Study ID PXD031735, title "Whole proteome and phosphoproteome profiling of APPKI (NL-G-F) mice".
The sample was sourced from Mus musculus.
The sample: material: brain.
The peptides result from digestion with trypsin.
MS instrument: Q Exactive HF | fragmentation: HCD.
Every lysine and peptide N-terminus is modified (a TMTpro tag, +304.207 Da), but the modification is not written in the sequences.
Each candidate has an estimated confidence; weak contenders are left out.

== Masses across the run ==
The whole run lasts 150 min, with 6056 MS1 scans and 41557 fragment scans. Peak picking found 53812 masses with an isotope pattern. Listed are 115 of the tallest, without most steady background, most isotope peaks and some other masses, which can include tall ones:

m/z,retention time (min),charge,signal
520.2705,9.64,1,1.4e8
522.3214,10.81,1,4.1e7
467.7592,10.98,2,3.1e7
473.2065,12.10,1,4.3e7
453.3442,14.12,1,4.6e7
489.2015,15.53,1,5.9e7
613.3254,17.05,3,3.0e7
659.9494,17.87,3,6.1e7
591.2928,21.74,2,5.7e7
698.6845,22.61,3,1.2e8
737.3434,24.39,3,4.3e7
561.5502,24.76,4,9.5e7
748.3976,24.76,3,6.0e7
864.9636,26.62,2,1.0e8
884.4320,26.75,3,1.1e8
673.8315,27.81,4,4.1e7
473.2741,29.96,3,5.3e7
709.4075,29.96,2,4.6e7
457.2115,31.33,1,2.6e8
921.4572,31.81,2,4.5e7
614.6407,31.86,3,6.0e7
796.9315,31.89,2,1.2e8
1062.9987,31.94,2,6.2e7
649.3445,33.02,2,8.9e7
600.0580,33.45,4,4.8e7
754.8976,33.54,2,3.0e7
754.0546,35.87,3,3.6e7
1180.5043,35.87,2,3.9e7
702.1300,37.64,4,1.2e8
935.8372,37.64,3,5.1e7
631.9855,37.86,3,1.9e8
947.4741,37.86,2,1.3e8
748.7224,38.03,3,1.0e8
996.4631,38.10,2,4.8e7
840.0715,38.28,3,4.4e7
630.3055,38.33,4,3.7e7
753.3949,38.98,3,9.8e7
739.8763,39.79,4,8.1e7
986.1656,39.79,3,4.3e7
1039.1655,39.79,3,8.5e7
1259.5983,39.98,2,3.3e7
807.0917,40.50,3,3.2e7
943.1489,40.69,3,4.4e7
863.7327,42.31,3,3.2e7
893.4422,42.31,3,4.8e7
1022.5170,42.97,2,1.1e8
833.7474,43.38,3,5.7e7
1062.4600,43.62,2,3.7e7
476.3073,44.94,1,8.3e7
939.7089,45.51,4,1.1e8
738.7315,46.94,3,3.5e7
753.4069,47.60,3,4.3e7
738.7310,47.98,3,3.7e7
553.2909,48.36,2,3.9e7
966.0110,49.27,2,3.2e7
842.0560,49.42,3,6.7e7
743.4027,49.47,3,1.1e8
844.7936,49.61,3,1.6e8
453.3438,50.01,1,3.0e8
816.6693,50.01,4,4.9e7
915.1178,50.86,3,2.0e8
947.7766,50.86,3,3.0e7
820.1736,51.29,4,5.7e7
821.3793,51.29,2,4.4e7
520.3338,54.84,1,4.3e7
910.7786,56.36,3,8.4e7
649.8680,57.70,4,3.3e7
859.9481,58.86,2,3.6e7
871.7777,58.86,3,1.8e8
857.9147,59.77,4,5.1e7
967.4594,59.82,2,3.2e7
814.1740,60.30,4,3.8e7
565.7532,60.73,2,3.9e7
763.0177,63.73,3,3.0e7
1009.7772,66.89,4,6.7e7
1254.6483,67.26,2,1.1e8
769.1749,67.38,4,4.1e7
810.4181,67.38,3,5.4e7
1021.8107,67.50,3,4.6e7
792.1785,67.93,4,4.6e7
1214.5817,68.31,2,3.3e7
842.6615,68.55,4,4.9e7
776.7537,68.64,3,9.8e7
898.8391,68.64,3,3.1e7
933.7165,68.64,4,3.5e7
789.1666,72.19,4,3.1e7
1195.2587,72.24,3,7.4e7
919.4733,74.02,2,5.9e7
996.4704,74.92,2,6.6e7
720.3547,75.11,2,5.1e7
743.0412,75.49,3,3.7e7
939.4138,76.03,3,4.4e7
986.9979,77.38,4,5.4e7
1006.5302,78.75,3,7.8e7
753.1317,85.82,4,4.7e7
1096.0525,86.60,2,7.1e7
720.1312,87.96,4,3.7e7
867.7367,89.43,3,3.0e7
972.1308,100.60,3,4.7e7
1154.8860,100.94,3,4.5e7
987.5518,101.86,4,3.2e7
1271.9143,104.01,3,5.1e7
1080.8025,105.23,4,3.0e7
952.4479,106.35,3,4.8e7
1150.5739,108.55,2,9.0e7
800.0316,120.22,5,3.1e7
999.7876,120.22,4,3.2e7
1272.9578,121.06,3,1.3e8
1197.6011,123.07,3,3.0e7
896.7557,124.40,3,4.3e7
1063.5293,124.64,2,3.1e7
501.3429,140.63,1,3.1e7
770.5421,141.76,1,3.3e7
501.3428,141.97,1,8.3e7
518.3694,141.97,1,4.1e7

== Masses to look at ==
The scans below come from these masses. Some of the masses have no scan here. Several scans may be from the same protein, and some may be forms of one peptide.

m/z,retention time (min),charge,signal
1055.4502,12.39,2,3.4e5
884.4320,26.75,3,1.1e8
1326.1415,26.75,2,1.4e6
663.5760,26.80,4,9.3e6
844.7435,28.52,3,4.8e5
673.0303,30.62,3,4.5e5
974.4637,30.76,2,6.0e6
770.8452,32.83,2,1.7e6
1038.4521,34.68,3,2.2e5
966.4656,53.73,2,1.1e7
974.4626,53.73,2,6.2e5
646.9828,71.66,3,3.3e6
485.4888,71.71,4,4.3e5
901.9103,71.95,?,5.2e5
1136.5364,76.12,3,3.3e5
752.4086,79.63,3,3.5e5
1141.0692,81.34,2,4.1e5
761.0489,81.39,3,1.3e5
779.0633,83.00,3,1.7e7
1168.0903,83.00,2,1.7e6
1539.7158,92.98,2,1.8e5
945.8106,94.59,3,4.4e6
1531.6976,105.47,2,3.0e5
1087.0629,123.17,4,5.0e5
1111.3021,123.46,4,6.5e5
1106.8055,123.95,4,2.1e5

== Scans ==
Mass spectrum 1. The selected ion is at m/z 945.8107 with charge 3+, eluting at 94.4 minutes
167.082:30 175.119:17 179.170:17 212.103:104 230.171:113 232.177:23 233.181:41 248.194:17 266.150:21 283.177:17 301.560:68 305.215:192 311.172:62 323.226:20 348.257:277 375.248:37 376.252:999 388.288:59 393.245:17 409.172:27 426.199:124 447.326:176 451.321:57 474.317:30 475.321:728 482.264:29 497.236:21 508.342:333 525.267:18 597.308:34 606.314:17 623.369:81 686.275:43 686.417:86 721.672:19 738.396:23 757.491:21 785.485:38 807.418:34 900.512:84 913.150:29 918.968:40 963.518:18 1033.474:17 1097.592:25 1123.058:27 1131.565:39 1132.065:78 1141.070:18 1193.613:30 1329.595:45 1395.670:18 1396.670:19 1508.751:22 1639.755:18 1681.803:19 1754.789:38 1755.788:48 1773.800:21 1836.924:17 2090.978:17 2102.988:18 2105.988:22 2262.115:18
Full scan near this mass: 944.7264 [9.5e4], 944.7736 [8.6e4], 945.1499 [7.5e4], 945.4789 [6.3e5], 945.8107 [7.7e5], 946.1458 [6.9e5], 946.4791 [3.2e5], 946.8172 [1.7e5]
Call: no peptide assigned

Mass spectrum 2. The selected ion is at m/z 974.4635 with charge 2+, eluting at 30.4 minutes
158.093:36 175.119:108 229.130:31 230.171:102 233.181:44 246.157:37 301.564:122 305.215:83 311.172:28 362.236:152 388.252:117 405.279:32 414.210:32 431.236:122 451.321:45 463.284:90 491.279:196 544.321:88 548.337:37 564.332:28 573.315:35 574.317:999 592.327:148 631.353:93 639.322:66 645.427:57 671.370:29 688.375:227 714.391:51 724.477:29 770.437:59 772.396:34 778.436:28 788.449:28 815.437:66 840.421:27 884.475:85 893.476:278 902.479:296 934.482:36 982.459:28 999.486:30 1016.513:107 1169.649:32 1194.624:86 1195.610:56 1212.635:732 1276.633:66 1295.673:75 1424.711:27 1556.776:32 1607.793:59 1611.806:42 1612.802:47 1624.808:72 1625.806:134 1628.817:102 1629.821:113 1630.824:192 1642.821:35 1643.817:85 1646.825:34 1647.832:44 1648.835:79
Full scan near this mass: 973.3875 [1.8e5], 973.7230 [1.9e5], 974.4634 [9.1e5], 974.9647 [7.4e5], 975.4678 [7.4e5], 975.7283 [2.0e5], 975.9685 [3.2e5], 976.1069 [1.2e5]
Call: GET(+79.97)PVNSTM(+15.99)SIGQAR, 98%
Protein: Guanine nucleotide-binding protein G(I)/G(S)/G(O) subunit gamma-3 (Gng3, P63216)
Explained peaks: 175.119 [y1], 246.157 [y2], 431.236 [y4], 544.321 [y5], 631.353 [y6], 1276.633 [y12], 362.236 [b1], 491.279 [b2], 982.459 [b6], 158.093 [y1-NH3], 229.130 [y2-NH3], 414.210 [y4-NH3], 714.391 [y7-CH4SO], 815.437 [y8-CH4SO], 1016.513 [y10-CH4SO], 1212.635 [y12-CH4SO], 574.317 [b3-H3PO4], 671.370 [b4-H3PO4], 770.437 [b5-H3PO4], 884.475 [b6-H3PO4], 463.284 [a2], 311.172 [internal-PVN], 305.215 [intact tag]

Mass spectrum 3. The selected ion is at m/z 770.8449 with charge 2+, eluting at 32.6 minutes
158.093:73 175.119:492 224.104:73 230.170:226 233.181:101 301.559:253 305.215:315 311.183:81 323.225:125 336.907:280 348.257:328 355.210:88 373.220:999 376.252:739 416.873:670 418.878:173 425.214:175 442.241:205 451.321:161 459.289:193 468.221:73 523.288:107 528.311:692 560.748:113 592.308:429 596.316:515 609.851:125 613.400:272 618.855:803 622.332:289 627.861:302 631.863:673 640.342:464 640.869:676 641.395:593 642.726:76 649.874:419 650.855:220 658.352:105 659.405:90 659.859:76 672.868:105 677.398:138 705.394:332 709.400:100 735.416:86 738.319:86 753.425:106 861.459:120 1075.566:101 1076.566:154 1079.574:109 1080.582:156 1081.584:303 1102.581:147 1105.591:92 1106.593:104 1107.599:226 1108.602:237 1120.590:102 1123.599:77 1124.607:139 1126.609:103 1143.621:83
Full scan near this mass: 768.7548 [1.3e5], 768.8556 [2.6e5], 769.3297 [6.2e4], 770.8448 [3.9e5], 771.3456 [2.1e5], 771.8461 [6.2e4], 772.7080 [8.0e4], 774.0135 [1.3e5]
Call: AM(+15.99)S(+79.97)IPTS(+79.97)PTR, 95%
Protein: Corticotropin-releasing factor receptor 1 (Crhr1, P35347) (or a close relative)
Explained peaks: 175.119 [y1], 373.220 [y3], 738.319 [y6], 376.252 [b1], 523.288 [b2], 158.093 [y1-NH3], 355.210 [y3-H2O], 442.241 [y4-H3PO4], 640.342 [y6-H3PO4], 753.425 [y7-H3PO4], 459.289 [b2-CH4SO], 592.308 [b3-H3PO4], 705.394 [b4-H3PO4], 348.257 [a1], 305.215 [intact tag]

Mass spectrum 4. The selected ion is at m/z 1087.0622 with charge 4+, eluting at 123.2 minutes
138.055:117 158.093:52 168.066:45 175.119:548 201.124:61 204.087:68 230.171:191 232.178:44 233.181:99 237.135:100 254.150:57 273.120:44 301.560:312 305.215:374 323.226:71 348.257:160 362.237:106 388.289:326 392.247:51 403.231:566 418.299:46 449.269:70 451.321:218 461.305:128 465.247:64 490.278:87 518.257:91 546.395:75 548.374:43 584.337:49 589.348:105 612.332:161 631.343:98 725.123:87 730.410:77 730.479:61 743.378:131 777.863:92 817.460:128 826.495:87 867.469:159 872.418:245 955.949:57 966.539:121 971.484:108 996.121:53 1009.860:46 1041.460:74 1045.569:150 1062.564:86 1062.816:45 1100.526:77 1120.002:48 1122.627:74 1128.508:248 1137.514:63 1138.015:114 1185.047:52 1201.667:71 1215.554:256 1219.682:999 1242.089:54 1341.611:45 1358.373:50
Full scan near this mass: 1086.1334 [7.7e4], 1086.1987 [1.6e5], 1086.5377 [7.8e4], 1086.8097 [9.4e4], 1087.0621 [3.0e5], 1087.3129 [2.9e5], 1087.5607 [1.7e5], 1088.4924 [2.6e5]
Call: GSYMEVEDNRS(+79.97)QVETEDLILKPGVVHVIDIDR isolated at M+1, 95%
Protein: Aquaporin-4 (Aqp4, P55088)
Explained peaks: 175.119 [y1], 403.231 [y3], 518.257 [y4], 631.343 [y5], 730.410 [y6], 867.469 [y7], 966.539 [y8], 1122.627 [y10], 1219.682 [y11], 826.495 [y12^2], 996.121 [y15^2], 362.237 [b1], 449.269 [b2], 612.332 [b3], 743.378 [b4], 872.418 [b5], 971.484 [b6], 1100.526 [b7], 1215.554 [b8], 158.093 [y1-NH3], 273.120 [y2-NH3], 1201.667 [y11-H2O], 777.863 [b11-H3PO4^2], 955.949 [b14-H3PO4^2], 1128.508 [b17-H3PO4^2], 1185.047 [b18-H3PO4^2], 584.337 [a3], 237.135 [internal-VH], 254.150 [internal-PGV], 465.247 [internal-HVID], 490.278 [internal-PGVVH], 546.395 [internal-LK], 589.348 [internal-PGVVHV], 305.215 [intact tag]

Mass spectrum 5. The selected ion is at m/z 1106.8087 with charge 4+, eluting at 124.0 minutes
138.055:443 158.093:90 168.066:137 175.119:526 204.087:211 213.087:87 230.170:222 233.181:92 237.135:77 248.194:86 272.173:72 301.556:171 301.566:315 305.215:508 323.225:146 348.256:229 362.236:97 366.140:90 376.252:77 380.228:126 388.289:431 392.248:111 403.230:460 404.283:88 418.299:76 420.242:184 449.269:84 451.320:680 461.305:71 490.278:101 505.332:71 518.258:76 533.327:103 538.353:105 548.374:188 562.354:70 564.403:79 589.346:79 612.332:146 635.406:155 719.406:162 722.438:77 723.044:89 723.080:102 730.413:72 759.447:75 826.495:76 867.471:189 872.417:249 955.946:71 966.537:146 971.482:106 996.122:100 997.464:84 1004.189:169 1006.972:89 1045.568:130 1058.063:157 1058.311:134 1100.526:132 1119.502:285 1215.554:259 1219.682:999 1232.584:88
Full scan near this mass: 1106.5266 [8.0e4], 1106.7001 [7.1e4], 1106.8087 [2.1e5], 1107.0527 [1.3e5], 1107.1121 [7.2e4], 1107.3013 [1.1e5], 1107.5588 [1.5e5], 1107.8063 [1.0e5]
Call: GSYMEVEDNRS(+79.97)QVET(+79.97)EDLILKPGVVHVIDIDR, 90%
Protein: Aquaporin-4 (Aqp4, P55088)
Explained peaks: 175.119 [y1], 403.230 [y3], 518.258 [y4], 730.413 [y6], 867.471 [y7], 966.537 [y8], 1219.682 [y11], 826.495 [y12^2], 996.122 [y15^2], 362.236 [b1], 449.269 [b2], 612.332 [b3], 872.417 [b5], 971.482 [b6], 1100.526 [b7], 1215.554 [b8], 158.093 [y1-NH3], 955.946 [b14-H3PO4^2], 490.278 [internal-PGVVH], 589.346 [internal-PGVVHV], 305.215 [intact tag]

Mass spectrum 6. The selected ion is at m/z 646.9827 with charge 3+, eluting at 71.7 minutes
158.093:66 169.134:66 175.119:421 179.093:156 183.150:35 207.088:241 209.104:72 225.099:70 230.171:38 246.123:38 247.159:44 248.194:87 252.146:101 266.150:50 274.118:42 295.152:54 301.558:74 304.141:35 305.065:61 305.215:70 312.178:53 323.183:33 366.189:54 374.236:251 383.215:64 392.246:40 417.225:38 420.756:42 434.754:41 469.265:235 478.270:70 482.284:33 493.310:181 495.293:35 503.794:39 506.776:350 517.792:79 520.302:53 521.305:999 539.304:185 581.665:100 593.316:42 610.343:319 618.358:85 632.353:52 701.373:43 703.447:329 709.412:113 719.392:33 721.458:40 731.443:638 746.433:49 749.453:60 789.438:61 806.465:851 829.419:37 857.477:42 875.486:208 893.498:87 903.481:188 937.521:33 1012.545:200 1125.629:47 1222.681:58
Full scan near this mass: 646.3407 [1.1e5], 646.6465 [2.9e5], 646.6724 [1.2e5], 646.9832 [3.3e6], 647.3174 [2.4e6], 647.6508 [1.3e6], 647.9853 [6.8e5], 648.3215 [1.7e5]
Call: S(+79.97)FPLHS(+79.97)PVAGVAHR, 99%
Protein: Neuralized-like protein 4 (Neurl4, Q5NCX5)
Explained peaks: 175.119 [y1], 312.178 [y2], 383.215 [y3], 482.284 [y4], 539.304 [y5], 610.343 [y6], 709.412 [y7], 806.465 [y8], 829.419 [b4], 158.093 [y1-NH3], 295.152 [y2-NH3], 366.189 [y3-NH3], 593.316 [y6-NH3], 789.438 [y8-NH3], 875.486 [y9-H3PO4], 1012.545 [y10-H3PO4], 506.776 [y10-H3PO4^2], 1125.629 [y11-H3PO4], 1222.681 [y12-H3PO4], 521.305 [b2-H3PO4], 618.358 [b3-H3PO4], 731.443 [b4-H3PO4], 434.754 [b5-H3PO4^2], 209.104 [internal-AH], 305.065 [internal-HS(+79.97)], 495.293 [internal-PVAGVA], 305.215 [intact tag]

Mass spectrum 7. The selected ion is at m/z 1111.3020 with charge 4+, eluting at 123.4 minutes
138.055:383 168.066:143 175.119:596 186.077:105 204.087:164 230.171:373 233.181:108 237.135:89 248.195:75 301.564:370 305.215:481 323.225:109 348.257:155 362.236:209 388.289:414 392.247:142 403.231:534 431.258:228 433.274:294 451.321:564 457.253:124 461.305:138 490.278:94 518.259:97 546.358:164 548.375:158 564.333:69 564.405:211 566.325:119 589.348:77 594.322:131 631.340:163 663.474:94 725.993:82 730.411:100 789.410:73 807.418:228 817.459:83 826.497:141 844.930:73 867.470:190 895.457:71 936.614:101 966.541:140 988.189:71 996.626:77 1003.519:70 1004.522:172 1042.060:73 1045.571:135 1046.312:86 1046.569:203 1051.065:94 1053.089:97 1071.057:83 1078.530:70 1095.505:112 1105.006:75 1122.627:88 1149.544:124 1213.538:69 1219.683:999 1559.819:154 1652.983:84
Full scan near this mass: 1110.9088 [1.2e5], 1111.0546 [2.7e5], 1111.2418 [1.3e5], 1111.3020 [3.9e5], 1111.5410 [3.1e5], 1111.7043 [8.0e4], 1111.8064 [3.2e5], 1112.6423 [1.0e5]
Call: GS(+79.97)YM(+15.99)EVEDNRS(+79.97)QVETEDLILKPGVVHVIDIDR isolated at M+2, 55%; else GS(+79.97)YM(+15.99)EVEDNRSQVET(+79.97)EDLILKPGVVHVIDIDR isolated at M+2, 35%
Protein: Aquaporin-4 (Aqp4, P55088)
Explained peaks under the best match: 175.119 [y1], 403.231 [y3], 518.259 [y4], 631.340 [y5], 730.411 [y6], 867.470 [y7], 966.541 [y8], 1122.627 [y10], 1219.683 [y11], 826.497 [y12^2], 362.236 [b1], 431.258 [b2-H3PO4], 594.322 [b3-H3PO4], 1213.538 [b8-H3PO4], 490.278 [internal-PGVVH], 589.348 [internal-PGVVHV], 305.215 [intact tag]

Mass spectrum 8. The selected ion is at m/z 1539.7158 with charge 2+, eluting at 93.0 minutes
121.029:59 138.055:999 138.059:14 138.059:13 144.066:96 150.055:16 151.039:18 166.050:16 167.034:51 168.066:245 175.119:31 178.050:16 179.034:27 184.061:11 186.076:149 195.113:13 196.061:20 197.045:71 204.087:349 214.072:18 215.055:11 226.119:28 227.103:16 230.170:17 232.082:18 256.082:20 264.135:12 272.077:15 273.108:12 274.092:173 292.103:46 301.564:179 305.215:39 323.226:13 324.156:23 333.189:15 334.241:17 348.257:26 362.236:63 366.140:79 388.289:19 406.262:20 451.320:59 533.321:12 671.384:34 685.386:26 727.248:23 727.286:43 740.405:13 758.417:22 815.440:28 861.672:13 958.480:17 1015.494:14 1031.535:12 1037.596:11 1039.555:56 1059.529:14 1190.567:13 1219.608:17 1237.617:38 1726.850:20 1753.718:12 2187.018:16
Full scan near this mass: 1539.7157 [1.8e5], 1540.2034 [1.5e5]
Call: GPPEGSETMPYIDES(+79.97)PTM(+15.99)SPQLSAR isolated at M+1, 65%; else GPPEGSETMPYIDESPTM(+15.99)S(+79.97)PQLSAR isolated at M+1, 10%; else GPPEGSETMPYIDESPT(+79.97)M(+15.99)SPQLSAR isolated at M+1, 10%
Protein: Active breakpoint cluster region-related protein (Abr, Q5SSL4)
Explained peaks under the best match: 175.119 [y1], 333.189 [y3], 671.384 [y6], 758.417 [y7], 362.236 [b1], 685.386 [b4], 958.480 [b7], 1059.529 [b8], 1190.567 [b9], 740.405 [y7-H2O], 1039.555 [y10-CH4SO], 334.241 [a1], 1031.535 [a8], 305.215 [intact tag]

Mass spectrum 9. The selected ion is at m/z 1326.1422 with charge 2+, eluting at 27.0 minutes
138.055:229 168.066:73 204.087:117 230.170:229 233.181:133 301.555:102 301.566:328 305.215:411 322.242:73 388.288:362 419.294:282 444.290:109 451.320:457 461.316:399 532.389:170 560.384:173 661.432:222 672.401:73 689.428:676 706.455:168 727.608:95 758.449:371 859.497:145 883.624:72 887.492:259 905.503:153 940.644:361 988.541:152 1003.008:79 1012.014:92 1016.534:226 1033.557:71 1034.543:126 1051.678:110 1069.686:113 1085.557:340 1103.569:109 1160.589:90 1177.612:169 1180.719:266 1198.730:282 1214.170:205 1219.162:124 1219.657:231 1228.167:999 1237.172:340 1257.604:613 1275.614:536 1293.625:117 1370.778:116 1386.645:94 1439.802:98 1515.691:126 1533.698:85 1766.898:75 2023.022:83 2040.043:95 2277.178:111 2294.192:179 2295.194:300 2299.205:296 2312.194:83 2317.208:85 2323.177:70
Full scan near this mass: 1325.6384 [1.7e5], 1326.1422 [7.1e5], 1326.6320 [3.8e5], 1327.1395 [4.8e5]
Call: RVES(+79.97)EES(+79.97)GDEEGKK, 99%
Protein: Protein phosphatase 1 regulatory subunit 7 (Ppp1r7, Q3UM45)
Explained peaks: 451.320 [y1], 883.624 [y2], 940.644 [y3], 1069.686 [y4], 1198.730 [y5], 1370.778 [y7], 461.316 [b1], 560.384 [b2], 689.428 [b3], 1051.678 [y4-H2O], 1180.719 [y5-H2O], 1439.802 [y8-H3PO4], 672.401 [b3-NH3], 758.449 [b4-H3PO4], 887.492 [b5-H3PO4], 1016.534 [b6-H3PO4], 532.389 [a2], 661.432 [a3], 305.215 [intact tag]

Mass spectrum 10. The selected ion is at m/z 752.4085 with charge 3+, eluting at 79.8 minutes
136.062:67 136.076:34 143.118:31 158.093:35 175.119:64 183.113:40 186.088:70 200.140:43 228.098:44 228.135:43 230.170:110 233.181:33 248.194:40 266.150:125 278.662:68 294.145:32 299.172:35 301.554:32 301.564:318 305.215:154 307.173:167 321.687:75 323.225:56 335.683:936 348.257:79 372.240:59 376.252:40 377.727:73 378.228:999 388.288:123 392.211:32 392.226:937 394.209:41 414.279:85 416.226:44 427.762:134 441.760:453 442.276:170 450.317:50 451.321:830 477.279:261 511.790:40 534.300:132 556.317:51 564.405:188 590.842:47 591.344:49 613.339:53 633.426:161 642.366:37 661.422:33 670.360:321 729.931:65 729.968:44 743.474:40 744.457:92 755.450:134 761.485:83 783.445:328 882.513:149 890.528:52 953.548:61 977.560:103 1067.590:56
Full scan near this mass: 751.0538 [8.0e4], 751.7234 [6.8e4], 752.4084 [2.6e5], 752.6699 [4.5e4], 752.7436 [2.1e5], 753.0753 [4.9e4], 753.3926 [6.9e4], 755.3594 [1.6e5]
Call: HGGGGIVANLSEQS(+79.97)LK, 98%
Protein: Protein phosphatase 1 regulatory subunit 7 (Ppp1r7, Q3UM45)
Explained peaks: 451.321 [y1], 564.405 [y2], 442.276 [b1], 556.317 [b3], 278.662 [b3^2], 613.339 [b4], 307.173 [b4^2], 670.360 [b5], 335.683 [b5^2], 783.445 [b6], 392.226 [b6^2], 882.513 [b7], 441.760 [b7^2], 953.548 [b8], 477.279 [b8^2], 1067.590 [b9], 534.300 [b9^2], 590.842 [b10^2], 633.426 [y3-H3PO4], 761.485 [y4-H3PO4], 890.528 [y5-H3PO4], 977.560 [y6-H3PO4], 414.279 [a1], 642.366 [a5], 755.450 [a6], 158.093 [internal-AN-CO], 186.088 [internal-AN], 200.140 [internal-NL-CO], 228.135 [internal-NL], 299.172 [internal-ANL], 305.215 [intact tag], 591.344 [b10^2 M+1]

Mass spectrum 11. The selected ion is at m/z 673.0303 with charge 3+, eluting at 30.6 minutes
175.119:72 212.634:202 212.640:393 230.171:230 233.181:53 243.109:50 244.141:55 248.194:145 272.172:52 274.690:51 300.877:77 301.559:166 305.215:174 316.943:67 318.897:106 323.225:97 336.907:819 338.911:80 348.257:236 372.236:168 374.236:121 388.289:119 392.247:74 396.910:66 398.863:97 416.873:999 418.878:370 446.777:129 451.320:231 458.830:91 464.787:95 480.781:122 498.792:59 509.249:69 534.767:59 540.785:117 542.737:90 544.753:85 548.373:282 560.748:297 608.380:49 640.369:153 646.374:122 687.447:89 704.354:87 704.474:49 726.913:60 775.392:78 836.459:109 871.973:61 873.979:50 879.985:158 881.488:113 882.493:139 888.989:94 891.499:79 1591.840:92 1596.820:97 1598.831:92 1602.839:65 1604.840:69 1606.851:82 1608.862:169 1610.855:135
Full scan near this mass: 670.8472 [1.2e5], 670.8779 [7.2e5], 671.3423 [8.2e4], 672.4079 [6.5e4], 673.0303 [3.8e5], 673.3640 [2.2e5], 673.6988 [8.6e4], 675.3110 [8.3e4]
Call: SNS(+79.97)EANQVVRPK, 70%; else S(+79.97)NSEANQVVRPK, 20%
Protein: E3 ubiquitin-protein ligase UBR3 (Ubr3, Q5U430)
Explained peaks under the best match: 451.320 [y1], 548.373 [y2], 274.690 [y2^2], 704.474 [y3], 608.380 [y8^2], 392.247 [b1], 687.447 [y3-NH3], 704.354 [b4-H3PO4], 775.392 [b5-H3PO4], 640.369 [precursor-H3PO4^3], 305.215 [intact tag]

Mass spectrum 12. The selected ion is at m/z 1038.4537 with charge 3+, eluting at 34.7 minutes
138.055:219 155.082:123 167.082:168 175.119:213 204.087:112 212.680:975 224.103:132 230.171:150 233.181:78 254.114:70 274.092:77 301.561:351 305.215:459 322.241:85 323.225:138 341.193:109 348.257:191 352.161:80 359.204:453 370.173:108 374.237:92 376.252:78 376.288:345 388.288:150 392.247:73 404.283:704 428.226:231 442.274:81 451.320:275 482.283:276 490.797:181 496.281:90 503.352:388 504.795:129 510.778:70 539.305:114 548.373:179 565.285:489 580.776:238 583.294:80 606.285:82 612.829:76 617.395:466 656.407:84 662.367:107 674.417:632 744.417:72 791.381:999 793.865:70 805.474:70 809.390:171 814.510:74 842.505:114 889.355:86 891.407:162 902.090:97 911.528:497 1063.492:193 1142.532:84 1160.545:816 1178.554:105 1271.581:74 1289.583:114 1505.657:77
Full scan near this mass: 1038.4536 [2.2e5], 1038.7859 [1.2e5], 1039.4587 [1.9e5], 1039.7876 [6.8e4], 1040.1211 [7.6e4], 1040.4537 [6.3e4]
Call: VVNGPAS(+79.97)PSESTSEEPGSQPEHS(+79.97)PSR, 98%
Protein: Kinase non-catalytic C-lobe domain-containing protein 1 (Kndc1, Q0KK55)
Explained peaks: 175.119 [y1], 359.204 [y3], 889.355 [y7], 404.283 [b1], 503.352 [b2], 617.395 [b3], 674.417 [b4], 842.505 [b6], 341.193 [y3-H2O], 428.226 [y4-H3PO4], 565.285 [y5-H3PO4], 791.381 [y7-H3PO4], 1063.492 [y10-H3PO4], 1160.545 [y11-H3PO4], 580.776 [y11-H3PO4^2], 1289.583 [y12-H3PO4], 1505.657 [y14-H3PO4], 656.407 [b4-H2O], 911.528 [b7-H3PO4], 376.288 [a1], 814.510 [a6], 155.082 [internal-GP], 370.173 [internal-PGSQ], 305.215 [intact tag]

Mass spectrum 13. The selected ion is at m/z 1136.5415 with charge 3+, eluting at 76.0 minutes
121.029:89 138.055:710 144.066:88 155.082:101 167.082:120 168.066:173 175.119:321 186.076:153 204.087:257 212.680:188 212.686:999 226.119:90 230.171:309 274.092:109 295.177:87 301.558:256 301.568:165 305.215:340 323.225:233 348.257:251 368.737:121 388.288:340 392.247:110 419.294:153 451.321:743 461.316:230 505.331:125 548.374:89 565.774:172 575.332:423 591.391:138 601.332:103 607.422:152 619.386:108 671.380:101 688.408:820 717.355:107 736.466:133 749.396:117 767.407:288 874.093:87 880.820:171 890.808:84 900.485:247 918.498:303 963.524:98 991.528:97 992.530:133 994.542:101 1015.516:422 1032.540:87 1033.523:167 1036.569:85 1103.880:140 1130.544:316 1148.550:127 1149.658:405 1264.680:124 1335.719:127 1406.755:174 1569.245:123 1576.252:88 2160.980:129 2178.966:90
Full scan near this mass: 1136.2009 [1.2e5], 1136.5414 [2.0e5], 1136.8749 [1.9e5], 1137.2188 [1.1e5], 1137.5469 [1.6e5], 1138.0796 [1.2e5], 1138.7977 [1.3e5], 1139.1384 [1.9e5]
Call: RSAS(+79.97)PDDDLGSSNWEAADLGNEERK, 60%; else RSASPDDDLGSS(+79.97)NWEAADLGNEERK, 20%; else RSASPDDDLGS(+79.97)SNWEAADLGNEERK, 20%
Protein: Small acidic protein (Smap, Q9R0P4)
Explained peaks under the best match: 451.321 [y1], 607.422 [y2], 736.466 [y3], 368.737 [y3^2], 1036.569 [y6], 1149.658 [y7], 575.332 [y7^2], 1264.680 [y8], 1335.719 [y9], 1406.755 [y10], 461.316 [b1], 619.386 [b3], 688.408 [b4-H3PO4], 900.485 [b6-H3PO4], 1015.516 [b7-H3PO4], 565.774 [b8-H3PO4^2], 2160.980 [b18-H3PO4], 591.391 [a3], 1103.880 [precursor-H3PO4^3], 1130.544 [precursor-H2O^3], 305.215 [intact tag]

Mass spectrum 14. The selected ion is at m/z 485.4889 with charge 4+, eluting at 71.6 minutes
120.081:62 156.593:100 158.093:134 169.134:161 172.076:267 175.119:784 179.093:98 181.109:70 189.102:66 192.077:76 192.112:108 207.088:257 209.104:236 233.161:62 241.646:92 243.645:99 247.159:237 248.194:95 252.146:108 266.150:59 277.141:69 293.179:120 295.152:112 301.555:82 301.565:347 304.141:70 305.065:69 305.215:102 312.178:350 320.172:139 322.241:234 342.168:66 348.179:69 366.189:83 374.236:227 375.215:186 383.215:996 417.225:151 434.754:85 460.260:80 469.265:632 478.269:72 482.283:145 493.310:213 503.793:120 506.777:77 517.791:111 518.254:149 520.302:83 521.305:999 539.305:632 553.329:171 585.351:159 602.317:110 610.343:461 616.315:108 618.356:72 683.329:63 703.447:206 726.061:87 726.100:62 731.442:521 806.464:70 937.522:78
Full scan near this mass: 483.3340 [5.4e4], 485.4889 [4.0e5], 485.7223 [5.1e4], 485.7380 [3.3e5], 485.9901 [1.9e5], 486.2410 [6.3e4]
Same neutral mass as scan 6, in a different charge state and at about the same time. Shared peaks include scan 6's y1, y2, y3, y4, y5, y6 and y8.
Call: S(+79.97)FPLHS(+79.97)PVAGVAHR, 99%
Protein: Neuralized-like protein 4 (Neurl4, Q5NCX5)
Explained peaks: 175.119 [y1], 312.178 [y2], 156.593 [y2^2], 383.215 [y3], 192.112 [y3^2], 482.283 [y4], 241.646 [y4^2], 539.305 [y5], 610.343 [y6], 806.464 [y8], 158.093 [y1-NH3], 295.152 [y2-NH3], 366.189 [y3-NH3], 506.777 [y10-H3PO4^2], 521.305 [b2-H3PO4], 618.356 [b3-H3PO4], 731.442 [b4-H3PO4], 434.754 [b5-H3PO4^2], 518.254 [b6-H3PO4^2], 616.315 [b8-H3PO4^2], 181.109 [internal-AH-CO], 209.104 [internal-AH], 305.065 [internal-HS(+79.97)], 120.081 [Imm-F], 305.215 [intact tag]

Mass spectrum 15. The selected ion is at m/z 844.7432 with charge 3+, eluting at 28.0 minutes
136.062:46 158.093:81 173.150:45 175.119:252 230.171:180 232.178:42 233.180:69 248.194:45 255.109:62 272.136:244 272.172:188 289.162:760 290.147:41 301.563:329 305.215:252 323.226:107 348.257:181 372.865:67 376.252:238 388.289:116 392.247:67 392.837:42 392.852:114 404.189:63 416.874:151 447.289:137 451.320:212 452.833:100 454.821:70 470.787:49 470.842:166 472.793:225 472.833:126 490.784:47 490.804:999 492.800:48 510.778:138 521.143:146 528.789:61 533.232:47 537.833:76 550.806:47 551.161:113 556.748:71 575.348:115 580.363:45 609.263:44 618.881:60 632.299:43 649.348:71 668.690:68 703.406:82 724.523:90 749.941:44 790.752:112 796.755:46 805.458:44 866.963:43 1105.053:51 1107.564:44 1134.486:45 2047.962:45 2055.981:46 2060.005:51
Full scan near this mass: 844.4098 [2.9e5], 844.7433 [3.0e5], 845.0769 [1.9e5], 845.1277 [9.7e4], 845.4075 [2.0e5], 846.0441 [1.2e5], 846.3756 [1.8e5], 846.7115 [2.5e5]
Call: AAQQTKGSY(+79.97)M(+15.99)EVEDNR isolated at M+1, 55%; else AAQQTKGS(+79.97)YM(+15.99)EVEDNR isolated at M+1, 40%
Protein: Aquaporin-4 (Aqp4, P55088)
Explained peaks under the best match: 175.119 [y1], 289.162 [y2], 404.189 [y3], 533.232 [y4], 632.299 [y5], 376.252 [b1], 447.289 [b2], 575.348 [b3], 703.406 [b4], 618.881 [b6^2], 158.093 [y1-NH3], 272.136 [y2-NH3], 348.257 [a1], 305.215 [intact tag]

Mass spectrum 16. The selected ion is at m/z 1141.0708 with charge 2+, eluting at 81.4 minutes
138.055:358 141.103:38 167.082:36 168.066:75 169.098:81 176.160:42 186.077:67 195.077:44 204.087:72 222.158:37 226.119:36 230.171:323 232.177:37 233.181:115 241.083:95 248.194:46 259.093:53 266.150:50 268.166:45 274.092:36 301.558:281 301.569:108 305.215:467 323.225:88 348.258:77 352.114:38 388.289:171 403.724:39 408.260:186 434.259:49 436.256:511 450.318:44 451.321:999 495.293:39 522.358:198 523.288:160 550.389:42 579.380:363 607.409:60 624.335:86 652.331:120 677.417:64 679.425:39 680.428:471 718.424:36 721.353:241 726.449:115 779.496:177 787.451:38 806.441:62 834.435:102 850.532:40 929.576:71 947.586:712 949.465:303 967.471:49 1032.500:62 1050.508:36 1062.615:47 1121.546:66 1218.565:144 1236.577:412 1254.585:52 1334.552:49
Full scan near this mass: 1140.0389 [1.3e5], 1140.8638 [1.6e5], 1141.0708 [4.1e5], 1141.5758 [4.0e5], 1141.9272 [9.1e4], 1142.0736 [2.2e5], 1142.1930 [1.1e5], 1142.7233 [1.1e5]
Call: MSES(+79.97)LDTADPAVTGAK, 85%; else MSESLDT(+79.97)ADPAVTGAK, 15%
Protein: Ras-related protein Rab-3A (Rab3a, P63011)
Explained peaks under the best match: 451.321 [y1], 522.358 [y2], 579.380 [y3], 680.428 [y4], 779.496 [y5], 850.532 [y6], 947.586 [y7], 1062.615 [y8], 436.256 [b1], 523.288 [b2], 652.331 [b3], 1334.552 [b9], 929.576 [y7-H2O], 721.353 [b4-H3PO4], 834.435 [b5-H3PO4], 949.465 [b6-H3PO4], 1050.508 [b7-H3PO4], 1121.546 [b8-H3PO4], 1236.577 [b9-H3PO4], 408.260 [a1], 495.293 [a2], 624.335 [a3], 141.103 [internal-PA-CO], 169.098 [internal-PA], 268.166 [internal-PAV], 305.215 [intact tag]

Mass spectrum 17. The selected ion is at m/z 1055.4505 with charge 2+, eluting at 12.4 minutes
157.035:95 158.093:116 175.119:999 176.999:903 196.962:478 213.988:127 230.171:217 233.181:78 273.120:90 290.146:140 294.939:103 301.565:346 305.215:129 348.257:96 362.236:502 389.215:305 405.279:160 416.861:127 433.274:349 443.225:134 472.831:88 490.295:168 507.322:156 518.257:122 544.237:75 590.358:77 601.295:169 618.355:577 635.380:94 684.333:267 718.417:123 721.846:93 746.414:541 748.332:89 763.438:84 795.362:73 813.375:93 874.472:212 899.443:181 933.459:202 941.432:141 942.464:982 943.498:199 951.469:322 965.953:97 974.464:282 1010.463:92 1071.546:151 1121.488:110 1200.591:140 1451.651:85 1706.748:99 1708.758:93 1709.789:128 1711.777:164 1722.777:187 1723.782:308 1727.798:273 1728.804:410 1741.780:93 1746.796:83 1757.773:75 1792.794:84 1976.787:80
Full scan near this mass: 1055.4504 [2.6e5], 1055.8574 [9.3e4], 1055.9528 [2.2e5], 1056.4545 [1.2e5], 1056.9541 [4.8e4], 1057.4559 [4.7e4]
Call: GAGQQQS(+79.97)QEM(+15.99)M(+15.99)EVDR, 99%
Protein: Protein phosphatase 1 regulatory subunit 7 (Ppp1r7, Q3UM45)
Explained peaks: 175.119 [y1], 290.146 [y2], 389.215 [y3], 518.257 [y4], 362.236 [b1], 433.274 [b2], 490.295 [b3], 618.355 [b4], 746.414 [b5], 874.472 [b6], 158.093 [y1-NH3], 273.120 [y2-NH3], 601.295 [y5-CH4SO], 748.332 [y6-CH4SO], 943.498 [b7-H3PO4], 1071.546 [b8-H3PO4], 1200.591 [b9-H3PO4], 1722.777 [b13-H3PO4], 405.279 [a2], 590.358 [a4], 718.417 [a5], 305.215 [intact tag], 1723.782 [b13-H3PO4 M+1]

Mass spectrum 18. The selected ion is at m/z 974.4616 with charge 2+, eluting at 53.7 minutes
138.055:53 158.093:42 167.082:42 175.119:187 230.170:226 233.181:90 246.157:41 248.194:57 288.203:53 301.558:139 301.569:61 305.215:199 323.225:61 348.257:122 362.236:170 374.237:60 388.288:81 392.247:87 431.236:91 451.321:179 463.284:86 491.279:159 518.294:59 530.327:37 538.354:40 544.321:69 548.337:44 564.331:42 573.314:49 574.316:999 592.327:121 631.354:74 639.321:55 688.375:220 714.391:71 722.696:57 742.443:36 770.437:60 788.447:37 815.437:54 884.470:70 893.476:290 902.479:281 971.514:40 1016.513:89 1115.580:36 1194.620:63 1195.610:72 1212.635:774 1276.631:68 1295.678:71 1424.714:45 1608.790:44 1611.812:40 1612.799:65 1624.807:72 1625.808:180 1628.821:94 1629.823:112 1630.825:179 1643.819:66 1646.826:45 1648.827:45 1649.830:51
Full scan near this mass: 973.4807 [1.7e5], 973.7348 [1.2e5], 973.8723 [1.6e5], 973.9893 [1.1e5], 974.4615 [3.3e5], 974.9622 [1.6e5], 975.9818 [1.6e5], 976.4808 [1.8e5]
Same precursor as scan 2, but 23 min later. Recurring here: that scan's b1, b2, y1, y2, y4, y5, y6 and y12.
Call: GET(+79.97)PVNSTM(+15.99)SIGQAR, 50%; else GETPVNS(+79.97)TM(+15.99)SIGQAR, 35%; else GETPVNST(+79.97)M(+15.99)SIGQAR, 10%
Protein: Guanine nucleotide-binding protein G(I)/G(S)/G(O) subunit gamma-3 (Gng3, P63216)
Explained peaks under the best match: 175.119 [y1], 246.157 [y2], 431.236 [y4], 544.321 [y5], 631.354 [y6], 1276.631 [y12], 362.236 [b1], 491.279 [b2], 158.093 [y1-NH3], 714.391 [y7-CH4SO], 815.437 [y8-CH4SO], 1016.513 [y10-CH4SO], 1115.580 [y11-CH4SO], 1212.635 [y12-CH4SO], 574.316 [b3-H3PO4], 770.437 [b5-H3PO4], 971.514 [b7-H3PO4], 463.284 [a2], 305.215 [intact tag]

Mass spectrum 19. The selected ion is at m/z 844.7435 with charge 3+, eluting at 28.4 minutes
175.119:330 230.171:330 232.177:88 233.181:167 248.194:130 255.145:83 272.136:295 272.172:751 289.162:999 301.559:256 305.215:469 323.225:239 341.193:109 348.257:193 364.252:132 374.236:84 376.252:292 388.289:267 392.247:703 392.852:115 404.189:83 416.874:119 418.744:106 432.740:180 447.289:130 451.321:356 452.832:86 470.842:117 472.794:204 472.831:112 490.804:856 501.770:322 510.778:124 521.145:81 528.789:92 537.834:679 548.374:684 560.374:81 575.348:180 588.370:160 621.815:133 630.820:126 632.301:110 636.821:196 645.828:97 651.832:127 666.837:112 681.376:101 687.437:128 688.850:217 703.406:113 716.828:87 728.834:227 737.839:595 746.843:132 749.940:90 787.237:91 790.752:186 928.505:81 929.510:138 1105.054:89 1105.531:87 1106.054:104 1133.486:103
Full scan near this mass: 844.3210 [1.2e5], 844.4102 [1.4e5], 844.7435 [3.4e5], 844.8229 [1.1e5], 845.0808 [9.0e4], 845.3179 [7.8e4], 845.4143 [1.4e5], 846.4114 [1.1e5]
Call: AAQQTKGSY(+79.97)M(+15.99)EVEDNR isolated at M+1, 55%; else AAQQTKGS(+79.97)YM(+15.99)EVEDNR isolated at M+1, 25%; else AAQQT(+79.97)KGSYM(+15.99)EVEDNR isolated at M+1, 10%
Protein: Aquaporin-4 (Aqp4, P55088)
Explained peaks under the best match: 175.119 [y1], 289.162 [y2], 404.189 [y3], 632.301 [y5], 376.252 [b1], 447.289 [b2], 575.348 [b3], 703.406 [b4], 272.136 [y2-NH3], 348.257 [a1], 305.215 [intact tag]

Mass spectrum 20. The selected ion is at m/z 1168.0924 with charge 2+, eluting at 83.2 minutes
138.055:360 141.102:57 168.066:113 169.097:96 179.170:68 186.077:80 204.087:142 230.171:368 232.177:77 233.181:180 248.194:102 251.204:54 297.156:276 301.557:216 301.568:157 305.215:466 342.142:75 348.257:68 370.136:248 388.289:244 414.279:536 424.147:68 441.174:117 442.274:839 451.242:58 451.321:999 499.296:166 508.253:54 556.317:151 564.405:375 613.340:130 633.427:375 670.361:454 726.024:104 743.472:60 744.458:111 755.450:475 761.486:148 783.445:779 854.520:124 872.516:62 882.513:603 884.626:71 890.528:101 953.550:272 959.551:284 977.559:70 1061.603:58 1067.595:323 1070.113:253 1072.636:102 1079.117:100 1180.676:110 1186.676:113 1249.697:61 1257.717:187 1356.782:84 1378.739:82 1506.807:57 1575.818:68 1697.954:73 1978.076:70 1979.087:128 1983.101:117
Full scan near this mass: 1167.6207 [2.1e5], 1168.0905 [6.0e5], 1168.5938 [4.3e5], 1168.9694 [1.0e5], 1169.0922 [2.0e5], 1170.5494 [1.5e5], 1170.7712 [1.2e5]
Against scan 10, the neutral mass is about 79.97 Da heavier. The peaks in common include that scan's b4, b5, b6, b7, b8, b9, y1 and y2.
Call: HGGGGIVANLS(+79.97)EQS(+79.97)LK, 99%
Protein: Protein phosphatase 1 regulatory subunit 7 (Ppp1r7, Q3UM45)
Explained peaks: 451.321 [y1], 564.405 [y2], 442.274 [b1], 499.296 [b2], 556.317 [b3], 613.340 [b4], 670.361 [b5], 783.445 [b6], 882.513 [b7], 953.550 [b8], 1067.595 [b9], 1180.676 [b10], 633.427 [y3-H3PO4], 761.486 [y4-H3PO4], 890.528 [y5-H3PO4], 1249.697 [b11-H3PO4], 1378.739 [b12-H3PO4], 1506.807 [b13-H3PO4], 414.279 [a1], 755.450 [a6], 854.520 [a7], 305.215 [intact tag]

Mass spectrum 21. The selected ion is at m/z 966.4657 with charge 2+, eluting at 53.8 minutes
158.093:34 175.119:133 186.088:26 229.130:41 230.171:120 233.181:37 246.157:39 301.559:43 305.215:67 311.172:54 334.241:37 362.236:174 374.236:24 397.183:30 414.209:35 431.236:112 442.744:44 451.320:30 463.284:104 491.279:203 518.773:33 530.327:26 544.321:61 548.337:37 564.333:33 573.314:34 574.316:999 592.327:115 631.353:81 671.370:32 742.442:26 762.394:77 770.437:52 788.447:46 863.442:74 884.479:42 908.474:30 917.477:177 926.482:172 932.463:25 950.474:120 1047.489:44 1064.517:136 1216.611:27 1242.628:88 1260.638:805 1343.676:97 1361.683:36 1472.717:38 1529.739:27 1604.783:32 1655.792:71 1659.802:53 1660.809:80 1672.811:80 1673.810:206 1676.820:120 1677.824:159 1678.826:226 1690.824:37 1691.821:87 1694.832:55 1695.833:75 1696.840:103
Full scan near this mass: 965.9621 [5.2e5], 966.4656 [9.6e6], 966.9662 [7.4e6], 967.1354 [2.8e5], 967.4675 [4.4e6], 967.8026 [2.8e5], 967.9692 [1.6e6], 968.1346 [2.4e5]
Compared with scan 2, the neutral mass is about 16.00 Da lighter. Recurring here: that scan's b1, b2, y1, y2, y4, y5 and y6. Shifted by that mass: that scan's y12 to 1260.638.
Call: GET(+79.97)PVNSTMSIGQAR, 99%
Protein: Guanine nucleotide-binding protein G(I)/G(S)/G(O) subunit gamma-3 (Gng3, P63216)
Explained peaks: 175.119 [y1], 246.157 [y2], 431.236 [y4], 544.321 [y5], 631.353 [y6], 762.394 [y7], 863.442 [y8], 950.474 [y9], 1064.517 [y10], 1260.638 [y12], 362.236 [b1], 491.279 [b2], 158.093 [y1-NH3], 229.130 [y2-NH3], 414.209 [y4-NH3], 932.463 [y9-H2O], 1047.489 [y10-NH3], 1242.628 [y12-H2O], 1343.676 [y13-H3PO4], 1472.717 [y14-H3PO4], 574.316 [b3-H3PO4], 671.370 [b4-H3PO4], 770.437 [b5-H3PO4], 884.479 [b6-H3PO4], 334.241 [a1], 463.284 [a2], 917.477 [precursor-H3PO4^2], 186.088 [internal-GQ], 311.172 [internal-PVN], 305.215 [intact tag]

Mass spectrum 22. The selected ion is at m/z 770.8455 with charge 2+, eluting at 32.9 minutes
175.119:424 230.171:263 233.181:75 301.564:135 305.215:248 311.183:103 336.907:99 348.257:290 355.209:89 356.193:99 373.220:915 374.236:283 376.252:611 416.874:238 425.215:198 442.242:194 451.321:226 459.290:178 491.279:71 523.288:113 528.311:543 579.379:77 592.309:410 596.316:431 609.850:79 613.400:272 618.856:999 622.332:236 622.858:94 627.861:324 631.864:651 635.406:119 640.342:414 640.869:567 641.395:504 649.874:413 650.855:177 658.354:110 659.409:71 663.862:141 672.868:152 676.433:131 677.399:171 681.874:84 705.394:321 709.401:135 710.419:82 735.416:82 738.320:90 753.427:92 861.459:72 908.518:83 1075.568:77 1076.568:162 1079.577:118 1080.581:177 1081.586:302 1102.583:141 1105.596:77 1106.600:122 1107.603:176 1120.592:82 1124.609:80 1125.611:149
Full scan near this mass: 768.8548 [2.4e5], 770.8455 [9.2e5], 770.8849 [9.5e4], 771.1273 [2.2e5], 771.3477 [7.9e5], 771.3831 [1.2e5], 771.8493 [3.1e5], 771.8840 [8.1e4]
The same precursor as scan 3 and at about the same time. The peaks in common include scan 3's b1, b2, y1, y3 and y6.
Call: AM(+15.99)S(+79.97)IPTS(+79.97)PTR, 98%
Protein: Corticotropin-releasing factor receptor 1 (Crhr1, P35347) (or a close relative)
Explained peaks: 175.119 [y1], 373.220 [y3], 738.320 [y6], 376.252 [b1], 523.288 [b2], 355.209 [y3-H2O], 356.193 [y3-NH3], 442.242 [y4-H3PO4], 640.342 [y6-H3PO4], 753.427 [y7-H3PO4], 459.290 [b2-CH4SO], 592.309 [b3-H3PO4], 705.394 [b4-H3PO4], 348.257 [a1], 305.215 [intact tag]

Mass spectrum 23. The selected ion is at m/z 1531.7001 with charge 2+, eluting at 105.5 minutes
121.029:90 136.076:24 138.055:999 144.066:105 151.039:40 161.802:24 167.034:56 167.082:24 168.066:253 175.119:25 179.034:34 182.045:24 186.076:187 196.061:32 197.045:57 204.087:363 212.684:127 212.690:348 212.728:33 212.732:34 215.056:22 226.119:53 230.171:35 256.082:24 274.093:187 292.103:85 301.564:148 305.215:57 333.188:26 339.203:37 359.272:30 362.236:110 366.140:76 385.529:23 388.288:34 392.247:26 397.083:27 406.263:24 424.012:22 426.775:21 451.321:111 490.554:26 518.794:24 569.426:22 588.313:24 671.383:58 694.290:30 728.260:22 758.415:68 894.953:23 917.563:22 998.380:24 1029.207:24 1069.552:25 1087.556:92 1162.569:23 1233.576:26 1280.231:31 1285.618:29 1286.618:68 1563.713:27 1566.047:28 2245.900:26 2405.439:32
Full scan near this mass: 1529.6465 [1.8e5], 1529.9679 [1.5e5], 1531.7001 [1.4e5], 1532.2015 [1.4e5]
Call: GPPEGSETMPYIDES(+79.97)PTMSPQLSAR isolated at M+1, 70%; else GPPEGSETMPY(+79.97)IDESPTMSPQLSAR isolated at M+1, 5%; else GPPEGSET(+79.97)MPYIDESPTMSPQLSAR isolated at M+1, 5%; else GPPEGS(+79.97)ETMPYIDESPTMSPQLSAR isolated at M+1, 5%
Protein: Active breakpoint cluster region-related protein (Abr, Q5SSL4)
Explained peaks under the best match: 175.119 [y1], 333.188 [y3], 671.383 [y6], 758.415 [y7], 1087.556 [y10], 362.236 [b1], 1069.552 [y10-H2O], 1285.618 [y12-H3PO4], 136.076 [Imm-Y], 305.215 [intact tag], 1286.618 [y12-H3PO4 M+1]

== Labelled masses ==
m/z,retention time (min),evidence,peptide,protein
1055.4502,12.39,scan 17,GAGQQQS(+79.97)QEM(+15.99)M(+15.99)EVDR,Ppp1r7
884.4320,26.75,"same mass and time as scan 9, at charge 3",RVES(+79.97)EES(+79.97)GDEEGKK,Ppp1r7
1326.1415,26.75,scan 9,RVES(+79.97)EES(+79.97)GDEEGKK,Ppp1r7
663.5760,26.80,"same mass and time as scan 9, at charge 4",RVES(+79.97)EES(+79.97)GDEEGKK,Ppp1r7
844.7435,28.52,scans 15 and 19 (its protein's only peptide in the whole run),AAQQTKGSY(+79.97)M(+15.99)EVEDNR isolated at M+1 (site uncertain),Aqp4 (rests on one peptide)
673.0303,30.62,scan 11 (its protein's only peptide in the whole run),SNS(+79.97)EANQVVRPK (site uncertain),Ubr3 (rests on one peptide)
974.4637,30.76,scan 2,GET(+79.97)PVNSTM(+15.99)SIGQAR,Gng3
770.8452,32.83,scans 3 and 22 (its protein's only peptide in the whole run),AM(+15.99)S(+79.97)IPTS(+79.97)PTR,Crhr1 (or a close relative) (rests on one peptide)
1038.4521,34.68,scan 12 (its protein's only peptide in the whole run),VVNGPAS(+79.97)PSESTSEEPGSQPEHS(+79.97)PSR,Kndc1 (rests on one peptide)
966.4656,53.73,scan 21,GET(+79.97)PVNSTMSIGQAR,Gng3
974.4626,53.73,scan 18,GET(+79.97)PVNSTM(+15.99)SIGQAR (site uncertain),Gng3
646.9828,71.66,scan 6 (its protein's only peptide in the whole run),S(+79.97)FPLHS(+79.97)PVAGVAHR,Neurl4 (rests on one peptide)
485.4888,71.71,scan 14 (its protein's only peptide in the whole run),S(+79.97)FPLHS(+79.97)PVAGVAHR,Neurl4 (rests on one peptide)
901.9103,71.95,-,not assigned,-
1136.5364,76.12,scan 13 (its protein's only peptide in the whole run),RSAS(+79.97)PDDDLGSSNWEAADLGNEERK (site uncertain),Smap (rests on one peptide)
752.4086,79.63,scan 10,HGGGGIVANLSEQS(+79.97)LK,Ppp1r7
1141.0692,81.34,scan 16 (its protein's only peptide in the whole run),MSES(+79.97)LDTADPAVTGAK (site uncertain),Rab3a (rests on one peptide)
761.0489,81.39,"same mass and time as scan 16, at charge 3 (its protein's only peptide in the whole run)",MSES(+79.97)LDTADPAVTGAK (site uncertain),Rab3a (rests on one peptide)
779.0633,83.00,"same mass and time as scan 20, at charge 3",HGGGGIVANLS(+79.97)EQS(+79.97)LK,Ppp1r7
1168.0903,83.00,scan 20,HGGGGIVANLS(+79.97)EQS(+79.97)LK,Ppp1r7
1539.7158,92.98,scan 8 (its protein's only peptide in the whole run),GPPEGSETMPYIDES(+79.97)PTM(+15.99)SPQLSAR isolated at M+1 (site uncertain),Abr (rests on one peptide)
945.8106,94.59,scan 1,not assigned,-
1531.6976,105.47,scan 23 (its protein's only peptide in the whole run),GPPEGSETMPYIDES(+79.97)PTMSPQLSAR isolated at M+1 (site uncertain),Abr (rests on one peptide)
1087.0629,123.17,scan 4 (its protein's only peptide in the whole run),GSYMEVEDNRS(+79.97)QVETEDLILKPGVVHVIDIDR isolated at M+1,Aqp4 (rests on one peptide)
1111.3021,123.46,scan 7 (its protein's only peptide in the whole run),GS(+79.97)YM(+15.99)EVEDNRS(+79.97)QVETEDLILKPGVVHVIDIDR isolated at M+2 (site uncertain),Aqp4 (rests on one peptide)
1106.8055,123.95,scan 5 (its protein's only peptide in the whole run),GSYMEVEDNRS(+79.97)QVET(+79.97)EDLILKPGVVHVIDIDR,Aqp4 (rests on one peptide)

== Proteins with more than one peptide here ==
- Scans 4, 5, 7, 15 and 19: 2 peptides of Aquaporin-4 (Aqp4, P55088). These scans cover residues 269-306 of its 323 residues.
- Scans 9, 10, 17 and 20: 3 peptides of Protein phosphatase 1 regulatory subunit 7 (Ppp1r7, Q3UM45). These scans cover residues 6-50 of its 361 residues.